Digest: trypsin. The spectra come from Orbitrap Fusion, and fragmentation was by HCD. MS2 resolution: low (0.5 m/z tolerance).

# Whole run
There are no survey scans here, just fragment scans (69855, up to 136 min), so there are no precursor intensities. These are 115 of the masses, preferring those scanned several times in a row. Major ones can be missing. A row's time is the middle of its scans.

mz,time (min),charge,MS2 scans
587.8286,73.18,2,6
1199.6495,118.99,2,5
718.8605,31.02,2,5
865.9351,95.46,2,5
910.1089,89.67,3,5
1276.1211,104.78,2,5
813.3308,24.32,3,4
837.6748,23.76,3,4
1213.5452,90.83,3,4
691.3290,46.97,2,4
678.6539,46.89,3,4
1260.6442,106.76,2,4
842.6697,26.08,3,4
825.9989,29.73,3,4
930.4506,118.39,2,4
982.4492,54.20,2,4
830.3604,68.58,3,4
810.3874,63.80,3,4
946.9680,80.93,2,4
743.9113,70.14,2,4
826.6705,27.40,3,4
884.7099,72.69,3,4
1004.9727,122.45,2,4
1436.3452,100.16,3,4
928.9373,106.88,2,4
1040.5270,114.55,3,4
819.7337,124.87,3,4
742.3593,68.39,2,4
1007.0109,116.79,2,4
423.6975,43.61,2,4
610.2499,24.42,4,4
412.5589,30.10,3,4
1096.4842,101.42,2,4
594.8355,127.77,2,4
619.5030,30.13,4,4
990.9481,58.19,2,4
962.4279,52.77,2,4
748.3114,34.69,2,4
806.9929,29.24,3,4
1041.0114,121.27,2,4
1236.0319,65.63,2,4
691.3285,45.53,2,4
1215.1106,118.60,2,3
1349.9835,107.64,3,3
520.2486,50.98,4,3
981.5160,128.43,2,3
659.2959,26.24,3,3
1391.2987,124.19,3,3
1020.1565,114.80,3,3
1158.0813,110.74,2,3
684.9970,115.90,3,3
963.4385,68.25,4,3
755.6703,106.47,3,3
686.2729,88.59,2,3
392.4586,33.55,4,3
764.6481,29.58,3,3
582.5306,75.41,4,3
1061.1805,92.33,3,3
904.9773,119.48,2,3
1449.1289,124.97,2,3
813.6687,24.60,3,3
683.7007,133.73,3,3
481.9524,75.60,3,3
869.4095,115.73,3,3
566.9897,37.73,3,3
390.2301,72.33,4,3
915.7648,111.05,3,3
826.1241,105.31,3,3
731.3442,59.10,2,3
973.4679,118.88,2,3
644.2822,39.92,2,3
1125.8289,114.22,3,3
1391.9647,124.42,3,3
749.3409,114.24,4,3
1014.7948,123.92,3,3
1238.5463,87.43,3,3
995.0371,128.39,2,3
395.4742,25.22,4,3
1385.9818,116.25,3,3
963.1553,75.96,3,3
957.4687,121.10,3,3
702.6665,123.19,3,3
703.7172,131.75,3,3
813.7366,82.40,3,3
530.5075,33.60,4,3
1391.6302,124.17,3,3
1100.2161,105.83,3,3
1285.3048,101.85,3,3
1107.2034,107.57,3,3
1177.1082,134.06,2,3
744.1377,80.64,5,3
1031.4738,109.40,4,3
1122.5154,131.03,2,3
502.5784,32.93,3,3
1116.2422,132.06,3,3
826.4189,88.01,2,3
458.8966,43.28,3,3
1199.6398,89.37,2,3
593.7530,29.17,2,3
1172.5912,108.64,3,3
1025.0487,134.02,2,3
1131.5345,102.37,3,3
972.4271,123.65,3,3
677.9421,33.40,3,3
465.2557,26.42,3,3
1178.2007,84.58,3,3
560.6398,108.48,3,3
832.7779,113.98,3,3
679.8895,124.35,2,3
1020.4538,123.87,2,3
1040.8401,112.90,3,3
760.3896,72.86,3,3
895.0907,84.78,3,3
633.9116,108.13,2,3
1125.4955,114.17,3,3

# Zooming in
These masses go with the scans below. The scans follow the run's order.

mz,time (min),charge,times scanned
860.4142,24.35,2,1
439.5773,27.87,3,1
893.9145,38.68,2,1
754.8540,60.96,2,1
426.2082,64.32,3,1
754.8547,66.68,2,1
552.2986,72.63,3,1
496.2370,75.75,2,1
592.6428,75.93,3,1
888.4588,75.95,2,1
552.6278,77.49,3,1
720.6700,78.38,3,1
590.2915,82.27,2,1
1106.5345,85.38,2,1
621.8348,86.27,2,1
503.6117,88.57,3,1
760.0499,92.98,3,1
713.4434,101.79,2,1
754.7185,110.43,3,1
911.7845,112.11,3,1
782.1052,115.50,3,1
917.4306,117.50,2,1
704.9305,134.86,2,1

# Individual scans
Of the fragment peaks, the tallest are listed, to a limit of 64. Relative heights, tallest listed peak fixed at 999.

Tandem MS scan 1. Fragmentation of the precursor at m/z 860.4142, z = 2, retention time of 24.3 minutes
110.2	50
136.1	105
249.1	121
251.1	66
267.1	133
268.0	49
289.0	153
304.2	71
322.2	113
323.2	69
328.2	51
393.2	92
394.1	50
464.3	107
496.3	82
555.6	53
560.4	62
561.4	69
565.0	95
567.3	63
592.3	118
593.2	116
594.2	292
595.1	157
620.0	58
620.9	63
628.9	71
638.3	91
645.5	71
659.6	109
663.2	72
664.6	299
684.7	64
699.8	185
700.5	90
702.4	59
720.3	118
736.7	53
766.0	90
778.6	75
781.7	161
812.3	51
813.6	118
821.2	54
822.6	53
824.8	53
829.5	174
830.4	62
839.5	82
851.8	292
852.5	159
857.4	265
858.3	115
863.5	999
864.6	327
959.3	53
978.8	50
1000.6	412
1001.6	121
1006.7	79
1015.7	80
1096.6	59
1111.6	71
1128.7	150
Peak annotations: [(496.3, "y(4)"), (567.3, "y(5) +A"), (638.3, "y(6) +A"), (863.5, "y(8) +PQ"), (1000.6, "y(9) +H"), (1128.7, "y(10) +Q"), (565.0, "y(10)++"), (628.9, "y(11)++ +Q"), (664.6, "y(12)++ +A"), (781.7, "y(14)++ +YA"), (322.2, "b(3) +ASY"), (393.2, "b(4) +A"), (464.3, "b(5) +A"), (592.3, "b(6) +Q"), (720.3, "b(7) +Q"), (857.4, "b(8) +H"), (1111.6, "y(10)-NH3"), (304.2, "b(3)-H2O"), (702.4, "b(7)-H2O"), (839.5, "b(8)-H2O"), (851.8, "prec-H2O++"), (110.2, "immonium H"), (136.1, "immonium Y"), (858.3, "b(8) M+1"), (864.6, "y(8) M+1"), (1001.6, "y(9) M+1")]
Candidate: ASYAAQQHPQAAASYR - confident

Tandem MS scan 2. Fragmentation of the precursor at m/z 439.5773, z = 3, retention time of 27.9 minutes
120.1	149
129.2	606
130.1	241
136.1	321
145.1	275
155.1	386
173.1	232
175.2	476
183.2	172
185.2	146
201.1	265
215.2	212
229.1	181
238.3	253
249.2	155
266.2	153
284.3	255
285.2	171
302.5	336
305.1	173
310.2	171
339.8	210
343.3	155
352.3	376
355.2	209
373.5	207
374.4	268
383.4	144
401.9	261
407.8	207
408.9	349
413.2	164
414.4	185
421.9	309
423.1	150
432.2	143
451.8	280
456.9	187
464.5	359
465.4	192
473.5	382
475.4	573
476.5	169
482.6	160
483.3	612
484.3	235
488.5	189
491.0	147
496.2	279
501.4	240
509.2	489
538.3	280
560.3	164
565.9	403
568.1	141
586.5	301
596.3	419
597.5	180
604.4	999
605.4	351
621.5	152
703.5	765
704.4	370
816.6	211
Peak annotations: [(175.2, "y(1) +R"), (374.4, "y(3) +AK"), (475.4, "y(4) +T"), (238.3, "y(4)++"), (604.4, "y(5) +E"), (703.5, "y(6) +V"), (352.3, "y(6)++"), (816.6, "y(7) +I"), (408.9, "y(7)++"), (473.5, "y(8)++ +E"), (509.2, "y(9)++ +A"), (501.4, "b(5)"), (421.9, "b(8)++ +IVE"), (183.2, "b(2)-NH3"), (355.2, "b(4)-NH3"), (483.3, "b(5)-H2O"), (476.5, "y(4) M+1"), (605.4, "y(5) M+1"), (704.4, "y(6) M+1")]
Candidate: QATAEIVETAKR - confident

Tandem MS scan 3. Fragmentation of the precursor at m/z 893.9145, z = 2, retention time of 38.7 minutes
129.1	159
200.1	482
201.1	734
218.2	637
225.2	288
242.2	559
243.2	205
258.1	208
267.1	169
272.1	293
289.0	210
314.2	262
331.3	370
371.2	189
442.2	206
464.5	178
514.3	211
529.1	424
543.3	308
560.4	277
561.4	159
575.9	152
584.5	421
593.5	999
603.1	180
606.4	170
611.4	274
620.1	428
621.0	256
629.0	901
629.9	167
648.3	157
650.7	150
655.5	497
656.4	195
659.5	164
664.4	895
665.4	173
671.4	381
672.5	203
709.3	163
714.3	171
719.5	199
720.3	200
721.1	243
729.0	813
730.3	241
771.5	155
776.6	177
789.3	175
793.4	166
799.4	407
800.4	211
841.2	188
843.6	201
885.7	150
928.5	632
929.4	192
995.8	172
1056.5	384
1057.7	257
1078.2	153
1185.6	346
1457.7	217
Peak annotations: [(218.2, "y(2) +QA"), (331.3, "y(3) +L"), (543.3, "b(4)"), (671.4, "b(5) +Q"), (799.4, "b(6) +Q"), (928.5, "b(7) +E"), (1056.5, "b(8) +Q"), (1185.6, "b(9) +E"), (593.5, "b(9)++"), (629.0, "b(10)++ +A"), (664.4, "b(11)++ +A"), (729.0, "b(12)++ +E"), (200.1, "y(2)-H2O"), (201.1, "y(2)-NH3"), (314.2, "y(3)-NH3"), (442.2, "y(4)-H2O"), (514.3, "y(5)-NH3"), (258.1, "a(2)"), (771.5, "a(6)"), (672.5, "b(5) M+1"), (800.4, "b(6) M+1"), (929.4, "b(7) M+1"), (1057.7, "b(8) M+1")]
Candidate: ERQEQQEQEAAELQA - confident

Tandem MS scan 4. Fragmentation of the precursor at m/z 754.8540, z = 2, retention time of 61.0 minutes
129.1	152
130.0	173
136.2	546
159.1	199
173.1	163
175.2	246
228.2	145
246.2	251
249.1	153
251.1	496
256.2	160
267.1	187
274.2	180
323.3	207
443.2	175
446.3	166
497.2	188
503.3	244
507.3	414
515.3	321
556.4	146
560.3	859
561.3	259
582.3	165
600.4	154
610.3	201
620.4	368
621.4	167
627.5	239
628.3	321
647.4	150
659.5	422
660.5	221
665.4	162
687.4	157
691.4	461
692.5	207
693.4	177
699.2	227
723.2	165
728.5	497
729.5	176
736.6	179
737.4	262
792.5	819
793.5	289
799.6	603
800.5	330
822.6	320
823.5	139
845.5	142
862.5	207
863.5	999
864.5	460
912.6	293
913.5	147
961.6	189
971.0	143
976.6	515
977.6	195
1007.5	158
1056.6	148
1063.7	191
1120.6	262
Peak annotations: [(175.2, "y(1) +R"), (507.3, "y(4) +NAM[+15.9949]"), (620.4, "y(5) +I"), (691.4, "y(6) +A"), (792.5, "y(7) +T"), (863.5, "y(8) +A"), (976.6, "y(9) +L"), (1063.7, "y(10) +S"), (1120.6, "y(11) +G"), (173.1, "b(2) +N[+0.9840]G"), (274.2, "b(3) +T"), (446.3, "b(5) +DG"), (845.5, "y(8)-H2O"), (256.2, "b(3)-H2O"), (515.3, "b(6)-H2O"), (628.3, "b(7)-H2O"), (246.2, "a(3)"), (621.4, "y(5) M+1"), (692.5, "y(6) M+1"), (793.5, "y(7) M+1"), (864.5, "y(8) M+1"), (977.6, "y(9) M+1")]
Candidate: N[+0.9840]GTDGSLATAINAM[+15.9949]R - confident

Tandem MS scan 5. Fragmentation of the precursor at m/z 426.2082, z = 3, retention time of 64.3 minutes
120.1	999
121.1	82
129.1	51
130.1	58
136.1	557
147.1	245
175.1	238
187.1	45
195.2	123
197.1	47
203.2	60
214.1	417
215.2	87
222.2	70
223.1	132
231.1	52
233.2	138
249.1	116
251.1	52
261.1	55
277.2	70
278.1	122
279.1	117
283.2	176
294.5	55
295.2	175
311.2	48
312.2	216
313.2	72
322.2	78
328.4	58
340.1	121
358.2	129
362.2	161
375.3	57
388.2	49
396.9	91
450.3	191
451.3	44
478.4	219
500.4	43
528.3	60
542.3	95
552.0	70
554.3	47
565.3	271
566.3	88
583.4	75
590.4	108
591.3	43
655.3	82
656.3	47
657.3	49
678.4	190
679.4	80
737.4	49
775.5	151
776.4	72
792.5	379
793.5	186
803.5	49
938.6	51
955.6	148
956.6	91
Peak annotations: [(450.3, "y(3) +KFR"), (565.3, "y(4) +D"), (283.2, "y(4)++"), (678.4, "y(5) +L"), (340.1, "y(5)++"), (792.5, "y(6) +N"), (396.9, "y(6)++"), (775.5, "y(6)-NH3"), (147.1, "a(2)"), (175.1, "b(2) or y(1)"), (478.4, "y(7)++ or b(8)++"), (955.6, "y(7) or b(8)"), (120.1, "immonium F"), (136.1, "immonium Y"), (451.3, "y(3) M+1"), (566.3, "y(4) M+1"), (679.4, "y(5) M+1"), (776.4, "y(6)-NH3 M+1"), (793.5, "y(6) M+1")]
Candidate: ACFYNLDKFR - fairly confident

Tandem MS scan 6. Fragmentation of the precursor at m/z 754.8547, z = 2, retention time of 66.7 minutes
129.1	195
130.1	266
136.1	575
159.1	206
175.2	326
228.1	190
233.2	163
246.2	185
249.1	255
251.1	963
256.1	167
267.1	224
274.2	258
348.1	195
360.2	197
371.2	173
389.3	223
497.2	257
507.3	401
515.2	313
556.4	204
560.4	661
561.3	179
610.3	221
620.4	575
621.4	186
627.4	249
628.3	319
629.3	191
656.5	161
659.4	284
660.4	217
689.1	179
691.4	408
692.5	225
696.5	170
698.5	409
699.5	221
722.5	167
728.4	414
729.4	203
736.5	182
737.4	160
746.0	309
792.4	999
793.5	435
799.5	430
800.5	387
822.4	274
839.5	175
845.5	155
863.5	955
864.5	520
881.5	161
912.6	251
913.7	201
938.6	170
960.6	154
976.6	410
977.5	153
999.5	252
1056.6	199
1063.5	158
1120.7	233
The same precursor as scan 4, but 6 min later. The peaks in common include that scan's y(4), y(5), y(6), y(7), y(8), y(9), y(10) and y(11).
Peak annotations: [(175.2, "y(1) +R"), (507.3, "y(4) +NAM[+15.9949]"), (620.4, "y(5) +I"), (691.4, "y(6) +A"), (792.4, "y(7) +T"), (863.5, "y(8) +A"), (976.6, "y(9) +L"), (1063.5, "y(10) +S"), (1120.7, "y(11) +G"), (274.2, "b(3) +N[+0.9840]GT"), (389.3, "b(4) +D"), (256.1, "b(3)-H2O"), (371.2, "b(4)-H2O"), (515.2, "b(6)-H2O"), (628.3, "b(7)-H2O"), (246.2, "a(3)"), (746.0, "prec-H2O++"), (621.4, "y(5) M+1"), (692.5, "y(6) M+1"), (793.5, "y(7) M+1"), (864.5, "y(8) M+1"), (977.5, "y(9) M+1")]
Candidate: N[+0.9840]GTDGSLATAINAM[+15.9949]R - confident

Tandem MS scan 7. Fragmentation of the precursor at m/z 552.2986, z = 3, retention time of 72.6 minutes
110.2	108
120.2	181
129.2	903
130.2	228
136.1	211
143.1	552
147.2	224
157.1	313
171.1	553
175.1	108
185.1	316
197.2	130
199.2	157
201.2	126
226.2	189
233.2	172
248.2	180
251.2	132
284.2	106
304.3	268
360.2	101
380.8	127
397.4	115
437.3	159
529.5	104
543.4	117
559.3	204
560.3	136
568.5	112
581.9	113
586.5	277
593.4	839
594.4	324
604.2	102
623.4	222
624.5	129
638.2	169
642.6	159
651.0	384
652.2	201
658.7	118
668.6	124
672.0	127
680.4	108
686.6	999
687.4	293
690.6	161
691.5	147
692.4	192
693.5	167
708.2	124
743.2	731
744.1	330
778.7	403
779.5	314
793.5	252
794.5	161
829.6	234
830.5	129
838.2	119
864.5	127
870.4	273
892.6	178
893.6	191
Peak annotations: [(147.2, "y(1) +K"), (248.2, "y(2) +T"), (593.4, "y(5) +PTF"), (692.4, "y(6) +V"), (829.6, "y(7) +H"), (529.5, "y(9)++ +DL"), (586.5, "y(10)++ +N"), (651.0, "y(11)++ +E"), (686.6, "y(12)++ +A"), (743.2, "y(13)++ +L"), (778.7, "y(14)++ +A"), (171.1, "b(2) +VA"), (284.2, "b(3) +L"), (129.2, "y(1)-H2O"), (143.1, "a(2)"), (110.2, "immonium H"), (120.2, "immonium F"), (594.4, "y(5) M+1"), (830.5, "y(7) M+1")]
Candidate: VALAENDLHVPTFTK - confident

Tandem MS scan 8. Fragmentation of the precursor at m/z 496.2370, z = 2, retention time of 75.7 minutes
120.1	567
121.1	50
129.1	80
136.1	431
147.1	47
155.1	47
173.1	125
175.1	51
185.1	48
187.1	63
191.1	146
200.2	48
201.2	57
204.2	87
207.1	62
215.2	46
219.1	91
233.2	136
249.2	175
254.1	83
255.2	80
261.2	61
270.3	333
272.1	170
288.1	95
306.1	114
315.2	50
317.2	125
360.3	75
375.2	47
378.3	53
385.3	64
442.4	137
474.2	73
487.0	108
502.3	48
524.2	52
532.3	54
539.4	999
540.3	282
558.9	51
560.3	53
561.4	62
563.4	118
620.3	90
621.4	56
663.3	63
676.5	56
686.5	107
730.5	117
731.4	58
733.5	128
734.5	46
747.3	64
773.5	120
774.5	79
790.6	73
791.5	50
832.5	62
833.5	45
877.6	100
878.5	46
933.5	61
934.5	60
Peak annotations: [(175.1, "y(1) +R"), (272.1, "y(2) +P"), (385.3, "y(3) +L"), (442.4, "y(4) +G"), (539.4, "y(5) +P"), (270.3, "y(5)++"), (686.5, "y(6) +F"), (773.5, "y(7) +S"), (219.1, "b(2) +DC"), (306.1, "b(3) +S"), (201.2, "b(2)-H2O"), (288.1, "b(3)-H2O"), (191.1, "a(2)"), (120.1, "immonium F"), (540.3, "y(5) M+1")]
Candidate: DCSFPGLPR - fairly confident

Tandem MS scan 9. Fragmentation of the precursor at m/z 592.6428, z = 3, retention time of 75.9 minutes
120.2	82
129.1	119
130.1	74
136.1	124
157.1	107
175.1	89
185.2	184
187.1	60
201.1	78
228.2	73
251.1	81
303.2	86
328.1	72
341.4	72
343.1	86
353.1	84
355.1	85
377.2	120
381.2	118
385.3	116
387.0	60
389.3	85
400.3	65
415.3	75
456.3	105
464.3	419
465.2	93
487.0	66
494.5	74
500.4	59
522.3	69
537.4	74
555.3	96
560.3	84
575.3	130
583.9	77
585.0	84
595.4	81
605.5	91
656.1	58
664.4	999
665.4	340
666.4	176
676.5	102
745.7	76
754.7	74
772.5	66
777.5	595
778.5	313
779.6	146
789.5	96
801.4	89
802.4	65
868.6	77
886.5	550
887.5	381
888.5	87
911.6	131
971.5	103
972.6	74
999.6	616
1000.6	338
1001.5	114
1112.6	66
Peak annotations: [(175.1, "y(1) +R"), (377.2, "y(3) +MA"), (464.3, "y(4) +S"), (664.4, "y(6) +AE"), (777.5, "y(7) +L"), (389.3, "y(7)++"), (341.4, "b(3) +KVL"), (456.3, "b(4) +D"), (555.3, "b(5) +V"), (772.5, "b(8) +GCG"), (415.3, "b(9)++ +G"), (886.5, "b(10) +G"), (999.6, "b(11) +I"), (500.4, "b(11)++"), (1112.6, "b(12) +L"), (801.4, "b(17)++"), (157.1, "y(1)-H2O"), (575.3, "y(5)-H2O"), (522.3, "y(11)-H2O++"), (537.4, "b(5)-H2O"), (595.4, "b(6)-NH3"), (465.2, "y(4) M+1"), (665.4, "y(6) M+1"), (778.5, "y(7) M+1"), (887.5, "b(10) M+1"), (1000.6, "b(11) M+1")]
Candidate: KVLDVGCGGGILAESMAR - fairly confident

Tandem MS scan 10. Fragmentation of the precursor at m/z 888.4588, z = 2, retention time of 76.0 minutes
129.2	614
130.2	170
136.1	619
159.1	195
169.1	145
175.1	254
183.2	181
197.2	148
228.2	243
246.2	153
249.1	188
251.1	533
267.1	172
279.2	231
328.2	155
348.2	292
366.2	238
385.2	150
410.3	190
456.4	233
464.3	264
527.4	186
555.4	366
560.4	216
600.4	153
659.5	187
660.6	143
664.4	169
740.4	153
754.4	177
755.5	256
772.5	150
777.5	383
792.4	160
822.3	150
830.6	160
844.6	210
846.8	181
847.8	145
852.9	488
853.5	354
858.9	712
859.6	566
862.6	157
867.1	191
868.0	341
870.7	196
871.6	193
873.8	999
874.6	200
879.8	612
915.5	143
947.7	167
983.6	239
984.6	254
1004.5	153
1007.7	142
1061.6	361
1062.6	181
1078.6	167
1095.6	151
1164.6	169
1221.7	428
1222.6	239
Same neutral mass as scan 9, in a different charge state and at about the same time. Shared peaks include that scan's b(4), b(5), b(8), y(1), y(4), y(6) and y(7).
Peak annotations: [(175.1, "y(1) +R"), (246.2, "y(2) +A"), (464.3, "y(4) +SM"), (664.4, "y(6) +AE"), (777.5, "y(7) +L"), (947.7, "y(9) +GI"), (1004.5, "y(10) +G"), (1061.6, "y(11) +G"), (1164.6, "y(12) +C"), (1221.7, "y(13) +G"), (228.2, "b(2) +KV"), (456.4, "b(4) +LD"), (555.4, "b(5) +V"), (772.5, "b(8) +GCG"), (754.4, "b(8)-H2O"), (755.5, "b(8)-NH3"), (1095.6, "b(12)-NH3"), (527.4, "a(5)"), (879.8, "prec-H2O++"), (1062.6, "y(11) M+1"), (1222.6, "y(13) M+1")]
Candidate: KVLDVGCGGGILAESMAR - fairly confident

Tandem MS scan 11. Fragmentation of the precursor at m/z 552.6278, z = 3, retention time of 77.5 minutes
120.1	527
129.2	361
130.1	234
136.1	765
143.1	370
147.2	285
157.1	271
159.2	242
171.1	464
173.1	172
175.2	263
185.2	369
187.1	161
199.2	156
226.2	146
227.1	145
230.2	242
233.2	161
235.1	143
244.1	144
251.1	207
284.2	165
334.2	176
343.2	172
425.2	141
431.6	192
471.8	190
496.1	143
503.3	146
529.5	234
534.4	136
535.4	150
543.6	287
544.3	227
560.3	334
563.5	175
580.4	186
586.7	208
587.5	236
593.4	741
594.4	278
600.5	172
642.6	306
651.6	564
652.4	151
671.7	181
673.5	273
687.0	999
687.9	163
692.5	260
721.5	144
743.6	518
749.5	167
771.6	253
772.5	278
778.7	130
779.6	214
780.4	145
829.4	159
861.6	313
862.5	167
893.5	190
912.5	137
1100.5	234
Compared with scan 7, the neutral mass is about 0.99 Da heavier. Recurring here: scan 7's b(3), y(1), y(5), y(6), y(7), y(9)++, y(12)++ and y(13)++.
Peak annotations: [(147.2, "y(1) +K"), (593.4, "y(5)"), (692.5, "y(6) +V"), (829.4, "y(7) +H"), (471.8, "y(8)++ +L"), (529.5, "y(9)++ +D"), (651.6, "y(11)++ +EN[+0.9840]"), (687.0, "y(12)++ +A"), (743.6, "y(13)++ +L"), (171.1, "b(2) +VA"), (284.2, "b(3) +L"), (129.2, "y(1)-H2O"), (230.2, "y(2)-H2O"), (642.6, "y(11)-H2O++"), (143.1, "a(2)"), (496.1, "y(13)+++ or y(4)"), (120.1, "immonium F"), (594.4, "y(5) M+1")]
Candidate: VALAEN[+0.9840]DLHVPTFTK - fairly confident

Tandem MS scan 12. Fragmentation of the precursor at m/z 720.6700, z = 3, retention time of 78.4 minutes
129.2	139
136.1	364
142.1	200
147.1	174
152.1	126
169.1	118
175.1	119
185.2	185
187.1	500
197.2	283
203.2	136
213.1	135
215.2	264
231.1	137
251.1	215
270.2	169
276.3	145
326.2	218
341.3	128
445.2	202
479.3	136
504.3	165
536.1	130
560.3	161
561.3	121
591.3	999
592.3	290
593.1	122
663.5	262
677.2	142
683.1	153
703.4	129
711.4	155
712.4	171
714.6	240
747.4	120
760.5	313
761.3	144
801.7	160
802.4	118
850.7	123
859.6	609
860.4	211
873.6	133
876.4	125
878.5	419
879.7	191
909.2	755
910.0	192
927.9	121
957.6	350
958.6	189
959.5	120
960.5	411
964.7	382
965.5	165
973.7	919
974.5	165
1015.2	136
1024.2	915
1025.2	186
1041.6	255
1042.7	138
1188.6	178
Peak annotations: [(147.1, "y(1) +K"), (276.3, "y(2) +E"), (591.3, "y(5) +PSM"), (878.5, "y(8) +SSI"), (1041.6, "y(9) +Y"), (1188.6, "y(10) +F"), (663.5, "y(11)++ +H"), (859.6, "y(14)++ +DNY"), (909.2, "y(15)++ +V"), (973.7, "y(16)++ +E"), (1024.2, "y(17)++ +T"), (215.2, "b(2) +LT"), (560.3, "b(9)++"), (129.2, "y(1)-H2O"), (964.7, "y(16)-H2O++"), (197.2, "b(2)-H2O"), (326.2, "b(3)-H2O"), (187.1, "a(2)"), (136.1, "immonium Y"), (592.3, "y(5) M+1"), (879.7, "y(8) M+1"), (1042.7, "y(9) M+1")]
Candidate: LTEVDNYHFYSSIPSMEK - confident

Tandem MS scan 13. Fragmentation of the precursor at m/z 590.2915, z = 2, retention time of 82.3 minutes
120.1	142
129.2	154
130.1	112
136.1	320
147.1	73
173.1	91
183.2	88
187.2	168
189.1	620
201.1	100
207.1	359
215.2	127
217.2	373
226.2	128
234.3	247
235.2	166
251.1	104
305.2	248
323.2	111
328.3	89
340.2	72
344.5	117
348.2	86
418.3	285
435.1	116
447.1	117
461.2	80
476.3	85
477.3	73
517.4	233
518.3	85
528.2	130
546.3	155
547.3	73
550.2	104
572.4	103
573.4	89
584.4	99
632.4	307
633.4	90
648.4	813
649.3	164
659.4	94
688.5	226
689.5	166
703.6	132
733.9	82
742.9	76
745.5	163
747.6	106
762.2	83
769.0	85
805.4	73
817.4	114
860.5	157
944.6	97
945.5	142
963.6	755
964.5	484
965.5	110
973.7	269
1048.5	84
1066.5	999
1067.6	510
Peak annotations: [(147.1, "y(1) +K"), (234.3, "y(2) +S"), (305.2, "y(3) +A"), (418.3, "y(4) +L"), (517.4, "y(5) +V"), (632.4, "y(6) +D"), (745.5, "y(7) +L"), (860.5, "y(8) +D"), (963.6, "y(9) +C"), (1066.5, "y(10) +C"), (217.2, "b(2) +IC"), (435.1, "b(4) +CD"), (762.2, "b(7) +LDV"), (129.2, "y(1)-H2O"), (945.5, "y(9)-H2O"), (189.1, "a(2)"), (518.3, "y(5) M+1"), (633.4, "y(6) M+1"), (964.5, "y(9) M+1"), (1067.6, "y(10) M+1")]
Candidate: ICCDLDVLASK - fairly confident

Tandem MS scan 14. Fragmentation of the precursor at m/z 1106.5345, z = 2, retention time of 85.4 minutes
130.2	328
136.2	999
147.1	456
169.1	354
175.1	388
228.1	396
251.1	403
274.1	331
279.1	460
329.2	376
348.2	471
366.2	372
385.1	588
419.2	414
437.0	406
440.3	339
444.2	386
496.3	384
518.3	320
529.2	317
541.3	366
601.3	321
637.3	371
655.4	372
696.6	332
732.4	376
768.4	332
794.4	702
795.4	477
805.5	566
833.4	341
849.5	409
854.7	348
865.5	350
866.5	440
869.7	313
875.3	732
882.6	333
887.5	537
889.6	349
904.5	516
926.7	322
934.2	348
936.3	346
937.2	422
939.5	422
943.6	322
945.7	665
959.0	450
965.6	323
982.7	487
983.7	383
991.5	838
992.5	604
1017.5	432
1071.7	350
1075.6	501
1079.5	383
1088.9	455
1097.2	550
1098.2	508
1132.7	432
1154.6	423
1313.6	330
Peak annotations: [(175.1, "y(1) +R"), (274.1, "y(2) +V"), (518.3, "y(4) +DE"), (732.4, "y(6) +TL"), (833.4, "y(7) +T"), (991.5, "y(9) +GT"), (1154.6, "y(10) +Y"), (768.4, "b(8)-H2O"), (1097.2, "prec-H2O++"), (136.2, "immonium Y"), (992.5, "y(9) M+1")]
Candidate: GNNGNTLDLGTYGTTTLDEVR with an M+1 precursor - fairly confident

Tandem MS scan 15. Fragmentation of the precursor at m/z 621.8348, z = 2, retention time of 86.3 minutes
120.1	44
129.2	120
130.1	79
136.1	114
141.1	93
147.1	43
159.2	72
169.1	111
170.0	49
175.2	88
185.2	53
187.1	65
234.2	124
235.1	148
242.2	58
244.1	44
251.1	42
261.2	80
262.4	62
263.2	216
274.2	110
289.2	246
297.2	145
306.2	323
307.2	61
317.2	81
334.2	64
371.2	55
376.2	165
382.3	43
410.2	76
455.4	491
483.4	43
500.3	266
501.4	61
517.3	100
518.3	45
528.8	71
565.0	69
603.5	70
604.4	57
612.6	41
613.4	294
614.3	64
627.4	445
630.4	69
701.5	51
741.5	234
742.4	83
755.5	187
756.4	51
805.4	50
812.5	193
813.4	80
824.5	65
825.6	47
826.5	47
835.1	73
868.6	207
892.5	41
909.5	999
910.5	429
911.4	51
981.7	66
Peak annotations: [(175.2, "y(1) +R"), (274.2, "y(2) +V"), (500.3, "y(4) +PE"), (613.4, "y(5) +L"), (741.5, "y(6) +Q"), (371.2, "y(6)++"), (812.5, "y(7) +A"), (909.5, "y(8) +P"), (455.4, "y(8)++"), (528.8, "y(9)++ +F"), (334.2, "b(2) +WF"), (630.4, "b(5) +PAQ"), (483.4, "y(4)-NH3"), (892.5, "y(8)-NH3"), (317.2, "b(2)-NH3"), (306.2, "a(2)"), (120.1, "immonium F"), (501.4, "y(4) M+1"), (614.3, "y(5) M+1"), (742.4, "y(6) M+1"), (813.4, "y(7) M+1"), (910.5, "y(8) M+1")]
Candidate: WFPAQLPEVR - confident

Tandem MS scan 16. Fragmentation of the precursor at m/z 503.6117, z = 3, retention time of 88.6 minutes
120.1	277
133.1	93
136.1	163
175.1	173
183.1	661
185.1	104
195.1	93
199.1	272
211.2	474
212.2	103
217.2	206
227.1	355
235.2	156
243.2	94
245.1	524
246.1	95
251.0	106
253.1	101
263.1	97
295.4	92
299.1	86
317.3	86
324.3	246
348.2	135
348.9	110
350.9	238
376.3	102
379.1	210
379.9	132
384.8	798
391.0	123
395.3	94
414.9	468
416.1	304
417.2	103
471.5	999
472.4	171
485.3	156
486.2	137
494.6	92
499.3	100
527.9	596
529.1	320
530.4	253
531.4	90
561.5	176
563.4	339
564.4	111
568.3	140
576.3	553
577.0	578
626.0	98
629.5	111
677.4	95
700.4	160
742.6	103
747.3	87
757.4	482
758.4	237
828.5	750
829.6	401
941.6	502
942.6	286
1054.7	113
Peak annotations: [(175.1, "y(1) +R"), (416.1, "y(3) +LQ"), (563.4, "y(4) +F"), (700.4, "y(5) +H"), (350.9, "y(5)++"), (757.4, "y(6) +G"), (828.5, "y(7) +A"), (414.9, "y(7)++"), (941.6, "y(8) +L"), (471.5, "y(8)++"), (1054.7, "y(9) +L"), (527.9, "y(9)++"), (576.3, "y(10)++ +P"), (384.8, "y(10)+++"), (245.1, "b(2) +ED"), (568.3, "b(5) +IPL"), (227.1, "b(2)-H2O"), (217.2, "a(2)"), (120.1, "immonium F"), (417.2, "y(3) M+1"), (564.4, "y(4) M+1"), (758.4, "y(6) M+1"), (829.6, "y(7) M+1"), (942.6, "y(8) M+1")]
Candidate: EDIPLLAGHFLQR - confident

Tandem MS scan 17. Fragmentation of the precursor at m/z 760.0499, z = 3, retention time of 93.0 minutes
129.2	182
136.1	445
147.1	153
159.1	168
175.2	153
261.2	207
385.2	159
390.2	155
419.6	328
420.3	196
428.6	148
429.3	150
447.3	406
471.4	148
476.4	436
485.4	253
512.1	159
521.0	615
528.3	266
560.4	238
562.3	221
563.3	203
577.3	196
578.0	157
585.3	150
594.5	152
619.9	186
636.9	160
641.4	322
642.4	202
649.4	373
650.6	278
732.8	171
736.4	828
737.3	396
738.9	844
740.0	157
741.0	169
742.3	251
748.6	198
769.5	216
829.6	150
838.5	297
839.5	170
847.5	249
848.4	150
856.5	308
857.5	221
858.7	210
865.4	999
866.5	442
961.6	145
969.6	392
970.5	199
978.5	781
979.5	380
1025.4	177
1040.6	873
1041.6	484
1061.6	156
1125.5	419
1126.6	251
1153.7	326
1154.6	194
Peak annotations: [(175.2, "y(1) +R"), (390.2, "y(3) +SQ"), (447.3, "y(4) +G"), (562.3, "y(5) +D"), (649.4, "y(6) +S"), (736.4, "y(7) +S"), (865.4, "y(8) +E"), (978.5, "y(9) +L"), (1125.5, "y(10) +M[+15.9949]"), (619.9, "y(11)++ +L"), (1061.6, "y(19)++"), (528.3, "b(4)"), (641.4, "b(5) +L"), (769.5, "b(6) +Q"), (385.2, "b(6)++"), (856.5, "b(7) +S"), (969.6, "b(8) +L"), (485.4, "b(8)++"), (1040.6, "b(9) +A"), (521.0, "b(9)++"), (1153.7, "b(10) +L"), (577.3, "b(10)++"), (838.5, "b(7)-H2O"), (129.2, "a(1)"), (737.3, "y(7) M+1"), (866.5, "y(8) M+1"), (970.5, "b(8) M+1"), (979.5, "y(9) M+1"), (1041.6, "b(9) M+1"), (1126.6, "y(10) M+1"), (1154.6, "b(10) M+1")]
Candidate: REEILQSLALM[+15.9949]LESSDGSQR - confident

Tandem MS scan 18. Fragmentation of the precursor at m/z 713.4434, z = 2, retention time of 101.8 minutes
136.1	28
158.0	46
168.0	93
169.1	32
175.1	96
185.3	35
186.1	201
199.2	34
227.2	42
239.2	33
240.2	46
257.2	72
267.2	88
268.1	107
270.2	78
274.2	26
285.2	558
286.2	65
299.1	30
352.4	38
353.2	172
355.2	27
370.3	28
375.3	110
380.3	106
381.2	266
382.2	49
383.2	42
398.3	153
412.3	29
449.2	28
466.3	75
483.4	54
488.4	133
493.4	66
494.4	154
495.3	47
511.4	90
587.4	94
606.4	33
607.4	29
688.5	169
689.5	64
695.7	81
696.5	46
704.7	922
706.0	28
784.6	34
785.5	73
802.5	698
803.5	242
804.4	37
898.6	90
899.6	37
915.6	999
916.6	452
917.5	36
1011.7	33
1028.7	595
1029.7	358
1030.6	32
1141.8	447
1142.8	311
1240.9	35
Peak annotations: [(175.1, "y(1) +R"), (274.2, "y(2) +V"), (375.3, "y(3) +T"), (488.4, "y(4) +L"), (587.4, "y(5) +V"), (688.5, "y(6) +T"), (802.5, "y(7) +N"), (915.6, "y(8) +L"), (1028.7, "y(9) +L"), (1141.8, "y(10) +L"), (1240.9, "y(11) +V"), (186.1, "b(2) +QG"), (285.2, "b(3) +V"), (398.3, "b(4) +L"), (511.4, "b(5) +L"), (784.6, "y(7)-H2O"), (785.5, "y(7)-NH3"), (898.6, "y(8)-NH3"), (1011.7, "y(9)-NH3"), (168.0, "b(2)-H2O"), (267.2, "b(3)-H2O"), (268.1, "b(3)-NH3"), (380.3, "b(4)-H2O"), (381.2, "b(4)-NH3"), (493.4, "b(5)-H2O"), (494.4, "b(5)-NH3"), (606.4, "b(6)-H2O"), (370.3, "a(4)"), (483.4, "a(5)"), (704.7, "prec-H2O++"), (382.2, "b(4)-NH3 M+1"), (495.3, "b(5)-NH3 M+1"), (689.5, "y(6) M+1"), (803.5, "y(7) M+1"), (899.6, "y(8)-NH3 M+1"), (916.6, "y(8) M+1"), (1029.7, "y(9) M+1"), (1142.8, "y(10) M+1")]
Candidate: QGVLLLNTVLTVR - confident

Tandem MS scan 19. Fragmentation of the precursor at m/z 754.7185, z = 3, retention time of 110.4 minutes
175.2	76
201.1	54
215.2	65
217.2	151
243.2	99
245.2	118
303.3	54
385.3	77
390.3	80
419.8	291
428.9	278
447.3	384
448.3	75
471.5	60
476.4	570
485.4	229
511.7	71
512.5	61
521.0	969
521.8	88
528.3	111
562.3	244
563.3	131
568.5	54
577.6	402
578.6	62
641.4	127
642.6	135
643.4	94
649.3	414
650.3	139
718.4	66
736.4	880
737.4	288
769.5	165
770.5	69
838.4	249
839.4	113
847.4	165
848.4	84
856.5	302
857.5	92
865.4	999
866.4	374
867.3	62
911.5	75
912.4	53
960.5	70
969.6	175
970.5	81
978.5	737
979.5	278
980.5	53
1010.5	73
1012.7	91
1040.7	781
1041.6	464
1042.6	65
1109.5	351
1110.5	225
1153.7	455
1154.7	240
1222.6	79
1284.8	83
Compared with scan 17, this peptide measures about 15.99 Da lighter. The peaks in common include scan 17's y(1), y(3), y(4), y(5), y(6), y(7), y(8) and y(9). Shifted by that mass: scan 17's y(10) to 1109.5.
Peak annotations: [(175.2, "y(1) +R"), (303.3, "y(2) +Q"), (390.3, "y(3) +S"), (447.3, "y(4) +G"), (562.3, "y(5) +D"), (649.3, "y(6) +S"), (736.4, "y(7) +S"), (865.4, "y(8) +E"), (978.5, "y(9) +L"), (1109.5, "y(10) +M"), (1222.6, "y(11) +L"), (528.3, "b(4)"), (641.4, "b(5) +L"), (769.5, "b(6) +Q"), (385.3, "b(6)++"), (856.5, "b(7) +S"), (428.9, "b(7)++"), (969.6, "b(8) +L"), (485.4, "b(8)++"), (1040.7, "b(9) +A"), (521.0, "b(9)++"), (1153.7, "b(10) +L"), (577.6, "b(10)++"), (1284.8, "b(11) +M"), (718.4, "y(7)-H2O"), (847.4, "y(8)-H2O"), (960.5, "y(9)-H2O"), (838.4, "b(7)-H2O"), (568.5, "b(10)-H2O++"), (1012.7, "a(9)"), (448.3, "y(4) M+1"), (650.3, "y(6) M+1"), (737.4, "y(7) M+1"), (770.5, "b(6) M+1"), (857.5, "b(7) M+1"), (866.4, "y(8) M+1"), (970.5, "b(8) M+1"), (979.5, "y(9) M+1"), (1041.6, "b(9) M+1"), (1110.5, "y(10) M+1"), (1154.7, "b(10) M+1")]
Candidate: REEILQSLALMLESSDGSQR - confident

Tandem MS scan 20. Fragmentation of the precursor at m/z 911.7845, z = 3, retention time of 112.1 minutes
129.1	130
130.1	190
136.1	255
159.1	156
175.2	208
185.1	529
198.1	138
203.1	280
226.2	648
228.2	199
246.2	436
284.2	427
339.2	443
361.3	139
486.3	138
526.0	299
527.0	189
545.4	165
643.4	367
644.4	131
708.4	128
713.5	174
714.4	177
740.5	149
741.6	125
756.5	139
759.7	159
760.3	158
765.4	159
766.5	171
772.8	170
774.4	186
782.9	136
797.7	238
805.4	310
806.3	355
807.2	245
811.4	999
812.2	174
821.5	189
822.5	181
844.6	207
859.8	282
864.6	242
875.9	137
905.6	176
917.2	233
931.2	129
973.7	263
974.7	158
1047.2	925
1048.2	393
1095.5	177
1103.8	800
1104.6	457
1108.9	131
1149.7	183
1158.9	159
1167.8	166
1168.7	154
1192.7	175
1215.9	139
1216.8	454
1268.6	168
Peak annotations: [(175.2, "y(1) +R"), (246.2, "y(2) +A"), (361.3, "y(3) +D"), (545.4, "y(5) +AL"), (708.4, "y(6) +Y"), (821.5, "y(7) +L"), (1268.6, "y(12)"), (760.3, "y(14)++ +HI"), (859.8, "y(16)++ +AQ"), (917.2, "y(17)++ +D"), (973.7, "y(18)++ +I"), (1047.2, "y(19)++ +F"), (1103.8, "y(20)++ +I"), (1167.8, "y(21)++ +Q"), (811.4, "y(22)+++ +P"), (203.1, "b(2) +TT"), (228.2, "y(2)-H2O"), (185.1, "b(2)-H2O"), (284.2, "b(3)-H2O"), (905.6, "prec-H2O+++"), (136.1, "immonium Y")]
Candidate: TTVPQIFIDAQHIGGCDDLYALDAR with an M+1 precursor - fairly confident

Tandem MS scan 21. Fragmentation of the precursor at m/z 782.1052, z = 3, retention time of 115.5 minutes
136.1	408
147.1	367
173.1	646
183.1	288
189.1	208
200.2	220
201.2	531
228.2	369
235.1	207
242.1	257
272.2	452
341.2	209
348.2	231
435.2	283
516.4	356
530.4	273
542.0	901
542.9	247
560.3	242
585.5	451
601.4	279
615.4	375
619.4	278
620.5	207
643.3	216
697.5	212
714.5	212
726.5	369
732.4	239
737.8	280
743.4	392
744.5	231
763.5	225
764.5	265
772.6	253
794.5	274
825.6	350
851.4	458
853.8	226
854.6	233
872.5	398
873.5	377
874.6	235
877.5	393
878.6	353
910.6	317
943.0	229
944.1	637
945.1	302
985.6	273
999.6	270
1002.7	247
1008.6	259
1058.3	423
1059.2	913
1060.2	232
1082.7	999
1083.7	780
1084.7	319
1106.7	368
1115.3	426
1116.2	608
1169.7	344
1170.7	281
Peak annotations: [(147.1, "y(1) +K"), (516.4, "y(5)"), (615.4, "y(6) +V"), (743.4, "y(7) +Q"), (872.5, "y(8) +E"), (985.6, "y(9) +L"), (1082.7, "y(10) +P"), (542.0, "y(10)++"), (1169.7, "y(11) +S"), (585.5, "y(11)++"), (201.2, "b(2) +TV"), (272.2, "b(3) +A"), (435.2, "b(4) +Y"), (619.4, "b(6) +IA"), (732.4, "b(7) +I"), (183.1, "b(2)-H2O"), (530.4, "b(5)-H2O"), (601.4, "b(6)-H2O"), (714.5, "b(7)-H2O"), (173.1, "a(2)"), (136.1, "immonium Y"), (744.5, "y(7) M+1"), (1083.7, "y(10) M+1"), (1170.7, "y(11) M+1")]
Candidate: TVAYIAIGSNLASPLEQVNAALK with an M+1 precursor - confident

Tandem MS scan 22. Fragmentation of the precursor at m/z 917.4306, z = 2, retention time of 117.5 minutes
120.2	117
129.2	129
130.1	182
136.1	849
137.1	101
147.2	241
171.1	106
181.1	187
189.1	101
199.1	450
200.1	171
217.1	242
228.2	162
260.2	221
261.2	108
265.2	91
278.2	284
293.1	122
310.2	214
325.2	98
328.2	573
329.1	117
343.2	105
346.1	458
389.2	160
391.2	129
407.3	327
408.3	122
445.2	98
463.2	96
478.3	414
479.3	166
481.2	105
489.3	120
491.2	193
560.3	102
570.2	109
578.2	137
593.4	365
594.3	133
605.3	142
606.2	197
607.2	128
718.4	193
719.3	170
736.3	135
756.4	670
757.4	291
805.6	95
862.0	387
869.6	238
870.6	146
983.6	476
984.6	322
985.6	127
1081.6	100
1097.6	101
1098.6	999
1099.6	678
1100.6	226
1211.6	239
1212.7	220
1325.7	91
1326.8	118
Peak annotations: [(147.2, "y(1) +K"), (260.2, "y(2) +L"), (407.3, "y(3) +F"), (478.3, "y(4) +A"), (593.4, "y(5) +D"), (756.4, "y(6) +Y"), (869.6, "y(7) +L"), (983.6, "y(8) +N"), (1098.6, "y(9) +D"), (1211.6, "y(10) +L"), (1325.7, "y(11) +N"), (217.1, "b(2) +ES"), (346.1, "b(3) +E"), (736.3, "b(6) +YNL"), (129.2, "y(1)-H2O"), (130.1, "y(1)-NH3"), (1081.6, "y(9)-NH3"), (199.1, "b(2)-H2O"), (328.2, "b(3)-H2O"), (491.2, "b(4)-H2O"), (605.3, "b(5)-H2O"), (606.2, "b(5)-NH3"), (718.4, "b(6)-H2O"), (189.1, "a(2)"), (481.2, "a(4)"), (120.2, "immonium F"), (136.1, "immonium Y"), (408.3, "y(3) M+1"), (479.3, "y(4) M+1"), (594.3, "y(5) M+1"), (757.4, "y(6) M+1"), (870.6, "y(7) M+1"), (984.6, "y(8) M+1"), (1099.6, "y(9) M+1"), (1212.7, "y(10) M+1")]
Candidate: ESEYNLDNLYDAFLK - confident

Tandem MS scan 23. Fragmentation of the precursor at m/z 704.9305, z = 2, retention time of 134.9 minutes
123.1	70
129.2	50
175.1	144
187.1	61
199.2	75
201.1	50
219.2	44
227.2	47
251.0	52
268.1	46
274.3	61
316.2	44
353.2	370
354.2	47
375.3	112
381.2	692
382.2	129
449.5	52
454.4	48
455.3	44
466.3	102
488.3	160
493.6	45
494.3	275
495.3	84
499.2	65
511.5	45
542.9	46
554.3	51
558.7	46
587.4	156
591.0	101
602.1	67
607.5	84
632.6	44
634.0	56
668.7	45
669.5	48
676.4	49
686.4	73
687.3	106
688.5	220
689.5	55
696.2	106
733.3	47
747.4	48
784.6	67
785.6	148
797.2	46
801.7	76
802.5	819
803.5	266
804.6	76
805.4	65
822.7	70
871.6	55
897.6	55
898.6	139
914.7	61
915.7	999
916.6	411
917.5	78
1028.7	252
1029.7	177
Compared with scan 18, the neutral mass is about 17.03 Da lighter. The peaks in common include scan 18's y(2), y(3), y(4), y(5), y(6), y(7), y(8) and y(9). Moved by the same mass: scan 18's b(3) to 268.1, b(4) to 381.2, b(5) to 494.3.
Peak annotations: [(175.1, "y(1) +R"), (274.3, "y(2) +V"), (375.3, "y(3) +T"), (488.3, "y(4) +L"), (587.4, "y(5) +V"), (688.5, "y(6) +T"), (802.5, "y(7) +N"), (915.7, "y(8) +L"), (1028.7, "y(9) +L"), (268.1, "b(3) +[-17.0265]-QGV"), (381.2, "b(4) +L"), (494.3, "b(5) +L"), (607.5, "b(6) +L"), (784.6, "y(7)-H2O"), (785.6, "y(7)-NH3"), (897.6, "y(8)-H2O"), (898.6, "y(8)-NH3"), (466.3, "a(5)"), (696.2, "prec-H2O++"), (382.2, "b(4) M+1"), (495.3, "b(5) M+1"), (689.5, "y(6) M+1"), (803.5, "y(7) M+1"), (916.6, "y(8) M+1"), (1029.7, "y(9) M+1")]
Candidate: [-17.0265]-QGVLLLNTVLTVR - confident

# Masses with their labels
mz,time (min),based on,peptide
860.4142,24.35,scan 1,ASYAAQQHPQAAASYR
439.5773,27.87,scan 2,QATAEIVETAKR
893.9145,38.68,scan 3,ERQEQQEQEAAELQA
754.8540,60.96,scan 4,N[+0.9840]GTDGSLATAINAM[+15.9949]R
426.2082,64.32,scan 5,ACFYNLDKFR
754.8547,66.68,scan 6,N[+0.9840]GTDGSLATAINAM[+15.9949]R
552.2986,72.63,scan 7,VALAENDLHVPTFTK
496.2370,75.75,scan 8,DCSFPGLPR
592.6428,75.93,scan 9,KVLDVGCGGGILAESMAR
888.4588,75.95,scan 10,KVLDVGCGGGILAESMAR
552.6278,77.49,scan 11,VALAEN[+0.9840]DLHVPTFTK
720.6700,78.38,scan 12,LTEVDNYHFYSSIPSMEK
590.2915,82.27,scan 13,ICCDLDVLASK
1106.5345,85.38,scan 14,GNNGNTLDLGTYGTTTLDEVR with an M+1 precursor
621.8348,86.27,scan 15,WFPAQLPEVR
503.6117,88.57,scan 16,EDIPLLAGHFLQR
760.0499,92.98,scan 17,REEILQSLALM[+15.9949]LESSDGSQR
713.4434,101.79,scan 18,QGVLLLNTVLTVR
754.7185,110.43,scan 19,REEILQSLALMLESSDGSQR
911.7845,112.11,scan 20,TTVPQIFIDAQHIGGCDDLYALDAR with an M+1 precursor
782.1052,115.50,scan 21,TVAYIAIGSNLASPLEQVNAALK with an M+1 precursor
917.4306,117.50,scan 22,ESEYNLDNLYDAFLK
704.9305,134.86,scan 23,[-17.0265]-QGVLLLNTVLTVR